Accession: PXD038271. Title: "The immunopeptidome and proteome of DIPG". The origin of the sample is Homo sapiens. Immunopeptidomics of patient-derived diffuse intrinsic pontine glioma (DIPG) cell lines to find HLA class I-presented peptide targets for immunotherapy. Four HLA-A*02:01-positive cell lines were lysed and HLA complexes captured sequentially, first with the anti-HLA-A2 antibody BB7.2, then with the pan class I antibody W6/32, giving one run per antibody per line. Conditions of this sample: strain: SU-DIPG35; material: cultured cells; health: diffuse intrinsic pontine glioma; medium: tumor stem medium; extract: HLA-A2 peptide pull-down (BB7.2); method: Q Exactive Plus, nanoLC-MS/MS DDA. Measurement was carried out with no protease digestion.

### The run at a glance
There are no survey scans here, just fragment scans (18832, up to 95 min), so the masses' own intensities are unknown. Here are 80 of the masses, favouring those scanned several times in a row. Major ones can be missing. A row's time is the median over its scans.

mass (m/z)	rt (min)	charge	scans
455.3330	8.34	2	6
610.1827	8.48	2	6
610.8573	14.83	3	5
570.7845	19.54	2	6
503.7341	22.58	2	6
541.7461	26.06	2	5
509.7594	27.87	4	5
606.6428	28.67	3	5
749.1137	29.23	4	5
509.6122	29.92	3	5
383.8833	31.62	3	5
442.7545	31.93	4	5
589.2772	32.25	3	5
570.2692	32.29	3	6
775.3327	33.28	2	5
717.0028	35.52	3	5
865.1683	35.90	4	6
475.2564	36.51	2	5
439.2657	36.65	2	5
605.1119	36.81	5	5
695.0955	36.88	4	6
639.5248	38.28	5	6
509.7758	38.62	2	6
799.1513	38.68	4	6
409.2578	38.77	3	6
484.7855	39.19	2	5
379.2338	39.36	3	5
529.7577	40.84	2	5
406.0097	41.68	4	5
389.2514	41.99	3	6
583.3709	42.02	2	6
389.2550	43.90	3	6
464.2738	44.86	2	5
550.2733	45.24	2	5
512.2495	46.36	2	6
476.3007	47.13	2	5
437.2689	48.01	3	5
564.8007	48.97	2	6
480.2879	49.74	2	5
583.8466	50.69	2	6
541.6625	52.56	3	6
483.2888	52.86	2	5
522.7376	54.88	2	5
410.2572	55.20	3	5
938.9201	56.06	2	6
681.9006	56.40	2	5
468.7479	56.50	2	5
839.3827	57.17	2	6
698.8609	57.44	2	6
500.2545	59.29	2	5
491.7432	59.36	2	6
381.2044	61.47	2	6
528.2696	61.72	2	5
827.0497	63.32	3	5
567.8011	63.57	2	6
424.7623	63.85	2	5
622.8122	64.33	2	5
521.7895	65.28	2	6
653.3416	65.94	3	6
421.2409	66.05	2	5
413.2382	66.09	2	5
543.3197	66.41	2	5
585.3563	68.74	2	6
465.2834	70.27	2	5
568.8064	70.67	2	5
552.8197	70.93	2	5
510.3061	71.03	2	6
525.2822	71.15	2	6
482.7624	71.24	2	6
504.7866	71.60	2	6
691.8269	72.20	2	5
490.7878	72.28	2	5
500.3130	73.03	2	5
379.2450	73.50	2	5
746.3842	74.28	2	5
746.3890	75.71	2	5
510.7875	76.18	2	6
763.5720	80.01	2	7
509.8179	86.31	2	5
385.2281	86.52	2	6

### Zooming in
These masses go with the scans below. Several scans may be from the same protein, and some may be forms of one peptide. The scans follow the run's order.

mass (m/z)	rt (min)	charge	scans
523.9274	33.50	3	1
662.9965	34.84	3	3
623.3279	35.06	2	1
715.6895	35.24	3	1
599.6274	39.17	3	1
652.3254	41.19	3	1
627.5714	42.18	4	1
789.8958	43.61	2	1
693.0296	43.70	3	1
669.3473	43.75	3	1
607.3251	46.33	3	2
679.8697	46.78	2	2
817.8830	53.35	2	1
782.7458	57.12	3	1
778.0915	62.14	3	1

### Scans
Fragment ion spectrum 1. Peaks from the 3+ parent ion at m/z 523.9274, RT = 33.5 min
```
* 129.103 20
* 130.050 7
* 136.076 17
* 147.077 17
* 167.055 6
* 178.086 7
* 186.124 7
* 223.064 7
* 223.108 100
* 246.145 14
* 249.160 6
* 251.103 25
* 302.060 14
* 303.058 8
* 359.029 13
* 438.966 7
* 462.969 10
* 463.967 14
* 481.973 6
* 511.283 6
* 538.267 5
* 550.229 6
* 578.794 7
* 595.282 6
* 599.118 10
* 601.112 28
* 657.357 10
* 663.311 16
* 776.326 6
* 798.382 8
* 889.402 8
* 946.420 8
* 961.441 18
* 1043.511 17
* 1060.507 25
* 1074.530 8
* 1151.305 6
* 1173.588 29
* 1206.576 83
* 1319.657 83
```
Rank 1: SYIYDRDPEGKVQ
Chance of being right: 99%
From: Cysteine-rich protein 2 (CRIP2, P52943)
Annotation: y1-NH3 at 130.050; imm. Y at 136.076; y1 at 147.077; internal GK at 186.124; a2 at 223.108; y2 at 246.145; b2 at 251.103; internal YDRD at 550.229; y10-NH3 2+ at 595.282; y6 at 657.357; b6 at 798.382; y9 at 1043.511; y10 at 1206.576; y11 at 1319.657

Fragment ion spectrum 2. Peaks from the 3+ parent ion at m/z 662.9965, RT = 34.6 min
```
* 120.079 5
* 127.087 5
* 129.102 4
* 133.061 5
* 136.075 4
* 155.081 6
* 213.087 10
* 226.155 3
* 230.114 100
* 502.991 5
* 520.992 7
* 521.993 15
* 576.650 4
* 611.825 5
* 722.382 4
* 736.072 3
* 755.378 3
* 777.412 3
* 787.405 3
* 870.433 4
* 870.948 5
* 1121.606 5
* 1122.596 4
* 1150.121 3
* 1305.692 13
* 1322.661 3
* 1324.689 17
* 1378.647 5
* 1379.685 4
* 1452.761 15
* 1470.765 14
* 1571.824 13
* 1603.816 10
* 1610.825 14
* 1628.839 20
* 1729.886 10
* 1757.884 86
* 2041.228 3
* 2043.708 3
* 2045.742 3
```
Rank 1: GPPKGPSRASSVTTFTGEPN
Chance of being right: 90%
From: Cysteine-rich protein 2 (CRIP2, P52943)
Annotation: imm. F at 120.079; a2 at 127.087; y1 at 133.061; b2 at 155.081; y2-NH3 at 213.087; internal PK at 226.155; y2 at 230.114; b13 2+ at 611.825; b16-H2O 2+ at 777.412; b18-H2O 2+ at 870.433; b12 at 1121.606; b14-H2O at 1305.692; b15-H2O at 1452.761; b15 at 1470.765; b16 at 1571.824; b17-H2O at 1610.825; b17 at 1628.839; a18 at 1729.886; b18 at 1757.884

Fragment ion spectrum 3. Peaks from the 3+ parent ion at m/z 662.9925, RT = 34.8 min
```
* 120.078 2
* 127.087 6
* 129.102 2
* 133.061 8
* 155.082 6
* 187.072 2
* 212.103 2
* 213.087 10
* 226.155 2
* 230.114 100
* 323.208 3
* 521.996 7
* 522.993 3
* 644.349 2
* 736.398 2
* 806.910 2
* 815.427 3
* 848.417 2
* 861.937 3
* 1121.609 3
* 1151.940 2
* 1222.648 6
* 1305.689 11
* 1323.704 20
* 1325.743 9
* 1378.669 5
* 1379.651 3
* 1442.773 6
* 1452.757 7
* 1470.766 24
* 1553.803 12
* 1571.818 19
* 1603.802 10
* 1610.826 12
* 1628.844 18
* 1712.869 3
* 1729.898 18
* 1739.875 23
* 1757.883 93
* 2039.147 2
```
The same precursor as scan 2 and at about the same time. Recurring here: that scan's b2, b12, b15, b16, b17, b18, y1 and y2.
Rank 1: GPPKGPSRASSVTTFTGEPN
Chance of being right: 90%
From: Cysteine-rich protein 2 (CRIP2, P52943)
Annotation: a2 at 127.087; y1 at 133.061; b2 at 155.082; internal GE at 187.072; y2-H2O at 212.103; y2-NH3 at 213.087; internal PK at 226.155; y2 at 230.114; internal PPK at 323.208; b12 at 1121.609; b13 at 1222.648; b14-H2O at 1305.689; b14 at 1323.704; a15 at 1442.773; b15-H2O at 1452.757; b15 at 1470.766; b16-H2O at 1553.803; b16 at 1571.818; b17-H2O at 1610.826; b17 at 1628.844; a18 at 1729.898; b18-H2O at 1739.875; b18 at 1757.883

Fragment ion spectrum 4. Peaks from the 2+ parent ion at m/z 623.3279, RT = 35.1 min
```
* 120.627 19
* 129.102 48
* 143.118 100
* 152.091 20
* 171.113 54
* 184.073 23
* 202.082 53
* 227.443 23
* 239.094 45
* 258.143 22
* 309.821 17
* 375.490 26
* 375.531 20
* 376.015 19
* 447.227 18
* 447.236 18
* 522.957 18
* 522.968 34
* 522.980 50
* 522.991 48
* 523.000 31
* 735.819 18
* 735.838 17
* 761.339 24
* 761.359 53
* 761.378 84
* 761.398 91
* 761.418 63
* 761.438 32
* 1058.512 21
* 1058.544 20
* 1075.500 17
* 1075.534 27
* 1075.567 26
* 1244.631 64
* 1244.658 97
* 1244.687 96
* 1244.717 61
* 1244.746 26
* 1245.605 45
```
Rank 1: GISNLSQVRASN
Chance of being right: 90%
From: Structural maintenance of chromosomes protein 2 (SMC2, O95347)
Annotation: a2 at 143.118; b2 at 171.113; y2-H2O at 202.082; b3 at 258.143; y4 at 447.227; y7 at 761.398; y10-NH3 at 1058.512; y10 at 1075.534

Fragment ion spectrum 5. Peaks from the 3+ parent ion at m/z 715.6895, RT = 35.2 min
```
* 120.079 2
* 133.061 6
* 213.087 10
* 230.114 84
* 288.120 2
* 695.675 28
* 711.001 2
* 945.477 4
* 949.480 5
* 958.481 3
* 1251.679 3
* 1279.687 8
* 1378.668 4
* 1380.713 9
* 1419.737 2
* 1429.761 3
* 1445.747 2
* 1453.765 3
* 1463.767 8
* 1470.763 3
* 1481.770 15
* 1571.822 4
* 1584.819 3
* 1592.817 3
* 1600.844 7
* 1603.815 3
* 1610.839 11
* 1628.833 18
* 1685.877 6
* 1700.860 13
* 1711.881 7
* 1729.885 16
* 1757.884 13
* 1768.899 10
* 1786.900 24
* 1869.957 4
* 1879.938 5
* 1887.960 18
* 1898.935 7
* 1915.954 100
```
Against scan 2, the neutral mass is about 158.08 Da heavier. The peaks in common include that scan's y1 and y2. Shifted by that mass: scan 2's b12 to 1279.687 (b14 here), b15 to 1628.833 (b17 here), b16 to 1729.885 (b18 here), b17 to 1786.900 (b19 here), b18 to 1915.954 (b20 here).
Rank 1: ASGPPKGPSRASSVTTFTGEPN
Chance of being right: 90%
From: Cysteine-rich protein 2 (CRIP2, P52943)
Annotation: imm. F at 120.079; y1 at 133.061; y2-NH3 at 213.087; y2 at 230.114; internal TGE at 288.120; b20-H2O 2+ at 949.480; b20 2+ at 958.481; a14 at 1251.679; b14 at 1279.687; b15 at 1380.713; b16-H2O at 1463.767; b16 at 1481.770; a17 at 1600.844; b17-H2O at 1610.839; b17 at 1628.833; b18-H2O at 1711.881; b18 at 1729.885; b19-H2O at 1768.899; b19 at 1786.900; a20 at 1887.960; b20-NH3 at 1898.935; b20 at 1915.954

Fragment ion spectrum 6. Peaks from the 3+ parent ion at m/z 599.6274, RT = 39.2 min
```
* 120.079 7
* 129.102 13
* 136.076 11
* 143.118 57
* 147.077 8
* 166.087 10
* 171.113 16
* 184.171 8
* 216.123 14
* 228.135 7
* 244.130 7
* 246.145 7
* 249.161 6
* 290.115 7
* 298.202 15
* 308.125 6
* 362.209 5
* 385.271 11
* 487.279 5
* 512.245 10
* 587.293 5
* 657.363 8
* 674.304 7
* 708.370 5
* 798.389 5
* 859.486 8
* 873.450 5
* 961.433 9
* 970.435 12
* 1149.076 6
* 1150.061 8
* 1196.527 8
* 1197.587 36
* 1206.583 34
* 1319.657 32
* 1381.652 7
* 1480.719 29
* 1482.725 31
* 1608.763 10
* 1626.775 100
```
Against scan 1, this peptide measures about 227.10 Da heavier. The peaks in common include scan 1's y1, y2, y6, y10 and y11.
Rank 1: AVGSYIYDRDPEGKVQ
Chance of being right: 99%
From: Cysteine-rich protein 2 (CRIP2, P52943)
Annotation: imm. Y at 136.076; a2 at 143.118; y1 at 147.077; b2 at 171.113; b3 at 228.135; internal VGS at 244.130; y2 at 246.145; internal GSY-H2O at 290.115; internal GSY at 308.125; y6 at 657.363; y10 at 1206.583; y11 at 1319.657; y12 at 1482.725; y14-H2O at 1608.763; y14 at 1626.775

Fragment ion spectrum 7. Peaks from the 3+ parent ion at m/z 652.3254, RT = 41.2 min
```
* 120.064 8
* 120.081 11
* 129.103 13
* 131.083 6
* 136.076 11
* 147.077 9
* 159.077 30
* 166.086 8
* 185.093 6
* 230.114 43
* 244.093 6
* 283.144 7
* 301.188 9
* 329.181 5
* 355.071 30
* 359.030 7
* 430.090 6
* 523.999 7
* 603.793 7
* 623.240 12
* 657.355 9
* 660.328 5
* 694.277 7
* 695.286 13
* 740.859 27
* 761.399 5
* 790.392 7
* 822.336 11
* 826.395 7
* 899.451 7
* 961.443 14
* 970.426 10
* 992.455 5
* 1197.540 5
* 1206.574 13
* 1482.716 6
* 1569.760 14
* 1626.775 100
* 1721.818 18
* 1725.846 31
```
Compared with scan 6, this peptide measures about 158.09 Da heavier. The peaks in common include that scan's y1, y6, y10, y12 and y14.
Rank 1: TGAVGSYIYDRDPEGKVQ
Chance of being right: 99%
From: Cysteine-rich protein 2 (CRIP2, P52943)
Annotation: a2 at 131.083; imm. Y at 136.076; y1 at 147.077; b2 at 159.077; b3 at 230.114; a4 at 301.188; b4 at 329.181; y10 2+ at 603.793; y6 at 657.355; y11 2+ at 660.328; y10 at 1206.574; y12 at 1482.716; y13 at 1569.760; y14 at 1626.775; y15 at 1725.846

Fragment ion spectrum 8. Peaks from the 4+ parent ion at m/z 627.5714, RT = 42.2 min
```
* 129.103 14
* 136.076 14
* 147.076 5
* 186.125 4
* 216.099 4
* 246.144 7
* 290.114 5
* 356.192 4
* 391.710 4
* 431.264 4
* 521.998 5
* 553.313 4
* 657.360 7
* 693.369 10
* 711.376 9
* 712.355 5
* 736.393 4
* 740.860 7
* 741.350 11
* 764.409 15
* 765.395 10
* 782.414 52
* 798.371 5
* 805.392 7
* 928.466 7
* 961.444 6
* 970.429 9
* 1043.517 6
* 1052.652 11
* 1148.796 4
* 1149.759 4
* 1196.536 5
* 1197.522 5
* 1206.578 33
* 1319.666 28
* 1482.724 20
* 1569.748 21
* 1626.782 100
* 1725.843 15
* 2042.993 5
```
Relative to scan 7, this peptide measures about 552.30 Da heavier. Recurring here: scan 7's y1, y6, y10, y12, y13, y14 and y15. Moved by the same mass: scan 7's b2 to 711.376 (b8 here), b3 to 782.414 (b9 here).
Rank 1: GPKGVNTGAVGSYIYDRDPEGKVQ
Chance of being right: 99%
From: Cysteine-rich protein 2 (CRIP2, P52943)
Annotation: imm. Y at 136.076; y1 at 147.076; internal KG at 186.125; internal NT at 216.099; y2 at 246.144; b8 2+ at 356.192; b9 2+ at 391.710; y4 at 431.264; b6 at 553.313; y6 at 657.360; b8-H2O at 693.369; b8 at 711.376; b9-H2O at 764.409; b9-NH3 at 765.395; b9 at 782.414; y14-NH3 2+ at 805.392; y8 at 928.466; y9 at 1043.517; y10 at 1206.578; y11 at 1319.666; y12 at 1482.724; y13 at 1569.748; y14 at 1626.782; y15 at 1725.843

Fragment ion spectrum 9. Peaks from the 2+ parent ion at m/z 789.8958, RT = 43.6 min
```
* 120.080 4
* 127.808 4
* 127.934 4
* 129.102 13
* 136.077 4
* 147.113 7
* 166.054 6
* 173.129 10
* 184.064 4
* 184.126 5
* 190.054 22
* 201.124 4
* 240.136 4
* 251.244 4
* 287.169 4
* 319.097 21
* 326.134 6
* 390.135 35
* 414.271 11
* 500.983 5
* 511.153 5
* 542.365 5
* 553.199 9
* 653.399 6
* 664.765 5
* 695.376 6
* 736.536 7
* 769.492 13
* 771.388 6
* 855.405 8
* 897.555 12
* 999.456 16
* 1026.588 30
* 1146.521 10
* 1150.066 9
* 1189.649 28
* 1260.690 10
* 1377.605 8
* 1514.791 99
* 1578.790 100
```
Rank 1: [Acetyl]-M[Oxidation]EAYEQVQKGPLK
Chance of being right: 99%
From: Protein FAM32A (FAM32A, Q9Y421)
Annotation: y1-H2O at 129.102; imm. Y at 136.077; y1 at 147.113; b1 at 190.054; b2 at 319.097; b3-CH4SO at 326.134; b3 at 390.135; y4 at 414.271; y5 at 542.365; b4 at 553.199; y6-NH3 at 653.399; y12 2+ at 695.376; y7 at 769.492; y8 at 897.555; y9 at 1026.588; y10 at 1189.649; y11 at 1260.690; parent at 1578.790

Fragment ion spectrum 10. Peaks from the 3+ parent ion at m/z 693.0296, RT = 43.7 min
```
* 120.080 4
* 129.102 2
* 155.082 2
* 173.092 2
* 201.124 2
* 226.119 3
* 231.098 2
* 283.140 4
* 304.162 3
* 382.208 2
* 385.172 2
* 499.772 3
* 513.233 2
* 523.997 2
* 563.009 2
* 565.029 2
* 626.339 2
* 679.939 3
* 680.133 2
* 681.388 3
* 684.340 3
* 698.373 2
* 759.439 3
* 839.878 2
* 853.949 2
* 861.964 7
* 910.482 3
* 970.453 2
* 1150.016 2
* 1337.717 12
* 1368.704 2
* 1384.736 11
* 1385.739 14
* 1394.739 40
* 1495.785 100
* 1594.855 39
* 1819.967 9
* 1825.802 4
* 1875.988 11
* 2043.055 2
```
Rank 1: AEGPQVTGPIEVPAARAEER
Chance of being right: 90%
From: Cysteine-rich protein 2 (CRIP2, P52943)
Annotation: internal GP at 155.082; a2 at 173.092; internal VT at 201.124; internal PQ at 226.119; internal GPQ at 283.140; y2 at 304.162; internal GPQV at 382.208; y9 2+ at 499.772; y18 3+ at 626.339; y16 2+ at 861.964; y17 2+ at 910.482; y12 at 1337.717; y13 at 1394.739; y14 at 1495.785; y15 at 1594.855; y17 at 1819.967

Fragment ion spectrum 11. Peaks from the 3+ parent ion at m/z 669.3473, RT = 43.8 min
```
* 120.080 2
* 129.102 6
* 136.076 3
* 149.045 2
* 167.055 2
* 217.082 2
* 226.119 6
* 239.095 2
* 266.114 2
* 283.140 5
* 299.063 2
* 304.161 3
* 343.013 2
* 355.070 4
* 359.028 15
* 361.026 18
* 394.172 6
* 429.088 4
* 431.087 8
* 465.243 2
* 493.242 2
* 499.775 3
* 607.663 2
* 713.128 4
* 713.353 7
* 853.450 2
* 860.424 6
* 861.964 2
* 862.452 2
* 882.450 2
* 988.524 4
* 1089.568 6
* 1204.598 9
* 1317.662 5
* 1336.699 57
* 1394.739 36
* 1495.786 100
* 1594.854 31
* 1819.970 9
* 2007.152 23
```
Against scan 10, this peptide measures about 71.05 Da lighter. The peaks in common include that scan's y2, y9 2+, y13, y14, y15, y16 2+ and y17.
Rank 1: EGPQVTGPIEVPAARAEER
Chance of being right: 90%
From: Cysteine-rich protein 2 (CRIP2, P52943)
Annotation: internal PQ at 226.119; b3-H2O at 266.114; internal GPQ at 283.140; y2 at 304.161; b4-H2O at 394.172; b5-H2O at 493.242; y9 2+ at 499.775; y16-NH3 2+ at 853.450; y16 2+ at 861.964; y8-NH3 at 882.450; b11-H2O at 1089.568; y13 at 1394.739; y14 at 1495.786; y15 at 1594.854; y17 at 1819.970
Probably mixed in: REIAQDFKTDL, 2+, precursor 668.34. Ions: b6 at 713.353; b7 at 860.424; b8 at 988.524; b10 at 1204.598

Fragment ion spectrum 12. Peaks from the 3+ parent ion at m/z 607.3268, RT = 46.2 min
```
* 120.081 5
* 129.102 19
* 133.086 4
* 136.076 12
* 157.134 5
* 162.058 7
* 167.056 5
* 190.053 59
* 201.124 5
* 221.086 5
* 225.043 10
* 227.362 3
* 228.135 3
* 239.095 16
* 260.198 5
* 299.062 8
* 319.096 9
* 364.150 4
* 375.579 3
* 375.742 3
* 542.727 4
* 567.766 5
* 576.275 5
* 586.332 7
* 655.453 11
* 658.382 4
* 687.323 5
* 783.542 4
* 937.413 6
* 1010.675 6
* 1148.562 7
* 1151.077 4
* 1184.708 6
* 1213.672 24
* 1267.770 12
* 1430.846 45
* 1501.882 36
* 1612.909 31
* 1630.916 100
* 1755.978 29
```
Against scan 9, the neutral mass is about 241.18 Da heavier. Recurring here: that scan's b1 and b2. Shifted by that mass: scan 9's y4 to 655.453 (y6 here), y5 to 783.542 (y7 here), y7 to 1010.675 (y9 here), y9 to 1267.770 (y11 here), y10 to 1430.846 (y12 here).
Rank 1: [Acetyl]-M[Oxidation]EAYEQVQKGPLKLK
Chance of being right: 99%
From: Protein FAM32A (FAM32A, Q9Y421)
Annotation: y1-H2O at 129.102; imm. Y at 136.076; a1 at 162.058; b1 at 190.053; internal QV at 228.135; y2 at 260.198; b2 at 319.096; internal EAY at 364.150; y6 at 655.453; y7 at 783.542; y9 at 1010.675; y11 at 1267.770; y12 at 1430.846; y13 at 1501.882; y14-H2O at 1612.909; y14 at 1630.916

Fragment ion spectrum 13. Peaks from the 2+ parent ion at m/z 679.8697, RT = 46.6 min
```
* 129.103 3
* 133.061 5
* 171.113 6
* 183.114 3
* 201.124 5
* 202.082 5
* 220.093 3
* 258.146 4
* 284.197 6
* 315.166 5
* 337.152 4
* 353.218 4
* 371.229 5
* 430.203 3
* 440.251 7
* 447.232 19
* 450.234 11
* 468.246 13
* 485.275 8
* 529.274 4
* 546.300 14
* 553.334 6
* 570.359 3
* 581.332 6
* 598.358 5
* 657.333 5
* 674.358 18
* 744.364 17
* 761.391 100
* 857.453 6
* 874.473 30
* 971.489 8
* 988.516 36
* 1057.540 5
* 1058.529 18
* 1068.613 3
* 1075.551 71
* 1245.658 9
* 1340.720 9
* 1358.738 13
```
Relative to scan 4, the neutral mass is about 113.08 Da heavier. The peaks in common include that scan's y4, y7 and y10. Moved by the same mass: that scan's b2 to 284.197 (b3 here), b3 to 371.229 (b4 here).
Rank 1: LGISNLSQVRASN
Chance of being right: 99%
From: Structural maintenance of chromosomes protein 2 (SMC2, O95347)
Annotation: y1 at 133.061; b2 at 171.113; internal IS-H2O at 183.114; internal IS at 201.124; y2-H2O at 202.082; y2 at 220.093; internal GIS at 258.146; b3 at 284.197; internal ISN at 315.166; b4-H2O at 353.218; b4 at 371.229; y4-NH3 at 430.203; y4 at 447.232; b5-NH3 at 468.246; b5 at 485.275; y5-NH3 at 529.274; y5 at 546.300; a6 at 570.359; b6-NH3 at 581.332; b6 at 598.358; y6-NH3 at 657.333; y6 at 674.358; y7-NH3 at 744.364; y7 at 761.391; y8-NH3 at 857.453; y8 at 874.473; y9-NH3 at 971.489; y9 at 988.516; y10-H2O at 1057.540; y10-NH3 at 1058.529; b10 at 1068.613; y10 at 1075.551; y12 at 1245.658; parent at 1358.738

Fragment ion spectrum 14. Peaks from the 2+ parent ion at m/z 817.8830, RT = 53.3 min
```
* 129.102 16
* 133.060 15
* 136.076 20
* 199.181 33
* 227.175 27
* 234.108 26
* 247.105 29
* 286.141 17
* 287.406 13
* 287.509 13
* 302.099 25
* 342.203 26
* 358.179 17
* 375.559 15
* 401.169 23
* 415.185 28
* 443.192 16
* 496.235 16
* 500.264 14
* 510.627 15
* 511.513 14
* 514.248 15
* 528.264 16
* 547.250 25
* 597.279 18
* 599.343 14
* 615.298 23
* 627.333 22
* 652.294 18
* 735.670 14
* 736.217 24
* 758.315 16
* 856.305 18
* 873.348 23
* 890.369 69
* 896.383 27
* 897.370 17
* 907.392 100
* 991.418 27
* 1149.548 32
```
Rank 1: LLDGEVTPYANTNNN
Chance of being right: 99%
From: Plasma membrane calcium-transporting ATPase 4 (ATP2B4, P23634)
Annotation: y1 at 133.060; imm. Y at 136.076; a2 at 199.181; b2 at 227.175; y2 at 247.105; internal LDG at 286.141; internal DGE at 302.099; b3 at 342.203; b5 at 528.264; internal PYANT at 547.250; a6 at 599.343; b6 at 627.333; y8-NH3 at 890.369; y8 at 907.392; y9-NH3 at 991.418

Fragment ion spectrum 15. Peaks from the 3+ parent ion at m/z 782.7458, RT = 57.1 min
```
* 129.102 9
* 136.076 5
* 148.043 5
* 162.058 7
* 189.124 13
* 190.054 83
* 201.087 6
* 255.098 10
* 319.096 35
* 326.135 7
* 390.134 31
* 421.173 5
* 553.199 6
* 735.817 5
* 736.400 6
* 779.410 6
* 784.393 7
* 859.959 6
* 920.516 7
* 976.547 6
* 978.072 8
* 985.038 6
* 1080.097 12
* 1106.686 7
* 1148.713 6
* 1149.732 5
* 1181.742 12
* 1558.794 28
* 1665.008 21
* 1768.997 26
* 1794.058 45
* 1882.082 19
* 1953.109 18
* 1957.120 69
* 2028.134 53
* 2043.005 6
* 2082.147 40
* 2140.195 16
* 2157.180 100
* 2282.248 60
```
Compared with scan 12, the neutral mass is about 526.26 Da heavier. Shared peaks include scan 12's b1 and b2. Moved by the same mass: scan 12's y11 to 1794.058 (y17 here), y12 to 1957.120 (y18 here), y13 to 2028.134 (y19 here), y14 to 2157.180 (y20 here).
Rank 1: [Acetyl]-M[Oxidation]EAYEQVQKGPLKLKGVAELG
Chance of being right: 90%
From: Protein FAM32A (FAM32A, Q9Y421)
Annotation: imm. Y at 136.076; a1 at 162.058; y2 at 189.124; b1 at 190.054; internal EA at 201.087; b2-CH4SO at 255.098; b2 at 319.096; b3-CH4SO at 326.135; b3 at 390.134; internal YEQ at 421.173; b4 at 553.199; y11-H2O at 1106.686; y12 at 1181.742; y16 at 1665.008; y17 at 1794.058; y18 at 1957.120; y19 at 2028.134; y20-NH3 at 2140.195; y20 at 2157.180

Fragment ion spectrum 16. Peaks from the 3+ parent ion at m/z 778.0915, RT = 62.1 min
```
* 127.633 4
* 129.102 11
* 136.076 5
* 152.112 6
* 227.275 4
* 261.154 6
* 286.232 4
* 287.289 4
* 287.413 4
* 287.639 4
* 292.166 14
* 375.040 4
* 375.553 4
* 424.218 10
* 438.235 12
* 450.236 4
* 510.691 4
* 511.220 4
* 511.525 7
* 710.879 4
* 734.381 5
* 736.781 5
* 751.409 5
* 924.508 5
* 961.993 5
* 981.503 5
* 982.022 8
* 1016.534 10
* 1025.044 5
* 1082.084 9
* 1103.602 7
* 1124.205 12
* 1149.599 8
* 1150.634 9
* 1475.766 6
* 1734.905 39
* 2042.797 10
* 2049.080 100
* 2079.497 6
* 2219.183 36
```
Relative to scan 13, the neutral mass is about 973.53 Da heavier. Moved by the same mass: scan 13's y7 to 1734.905 (y15 here), y10 to 2049.080 (y18 here), y12 to 2219.183 (y20 here).
Rank 1: LGISNLSQVRASNLQDLVYKN
Chance of being right: 90%
From: Structural maintenance of chromosomes protein 2 (SMC2, O95347)
Annotation: imm. Y at 136.076; y2 at 261.154; internal YK at 292.166; y3 at 424.218; y12 2+ at 710.879; y6-NH3 at 734.381; y6 at 751.409; y16 2+ at 924.508; y18-NH3 2+ at 1016.534; y18 2+ at 1025.044; y15 at 1734.905; y18 at 2049.080; y20 at 2219.183

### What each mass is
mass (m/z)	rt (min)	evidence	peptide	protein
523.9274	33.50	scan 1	SYIYDRDPEGKVQ	CRIP2
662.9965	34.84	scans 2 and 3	GPPKGPSRASSVTTFTGEPN	CRIP2
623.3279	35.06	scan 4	GISNLSQVRASN	SMC2
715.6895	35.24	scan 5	ASGPPKGPSRASSVTTFTGEPN	CRIP2
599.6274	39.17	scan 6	AVGSYIYDRDPEGKVQ	CRIP2
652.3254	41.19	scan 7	TGAVGSYIYDRDPEGKVQ	CRIP2
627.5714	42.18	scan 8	GPKGVNTGAVGSYIYDRDPEGKVQ	CRIP2
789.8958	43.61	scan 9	[Acetyl]-M[Oxidation]EAYEQVQKGPLK	FAM32A
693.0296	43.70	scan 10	AEGPQVTGPIEVPAARAEER	CRIP2
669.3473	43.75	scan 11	EGPQVTGPIEVPAARAEER	CRIP2
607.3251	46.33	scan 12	[Acetyl]-M[Oxidation]EAYEQVQKGPLKLK	FAM32A
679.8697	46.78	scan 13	LGISNLSQVRASN	SMC2
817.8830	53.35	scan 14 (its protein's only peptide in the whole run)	LLDGEVTPYANTNNN	ATP2B4 (rests on one peptide)
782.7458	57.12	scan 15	[Acetyl]-M[Oxidation]EAYEQVQKGPLKLKGVAELG	FAM32A
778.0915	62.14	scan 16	LGISNLSQVRASNLQDLVYKN	SMC2

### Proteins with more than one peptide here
- Scans 1, 2, 3, 5, 6, 7, 8, 10 and 11: 8 peptides of Cysteine-rich protein 2 (CRIP2, P52943). These scans cover residues 82-101, 103-124 and 184-207 of its 208 residues.
- Scans 4, 13 and 16: 3 peptides of Structural maintenance of chromosomes protein 2 (SMC2, O95347). These scans cover residues 49-69 of its 1197 residues.
- Scans 9, 12 and 15: 3 peptides of Protein FAM32A (FAM32A, Q9Y421). These scans cover residues 1-21 of its 112 residues.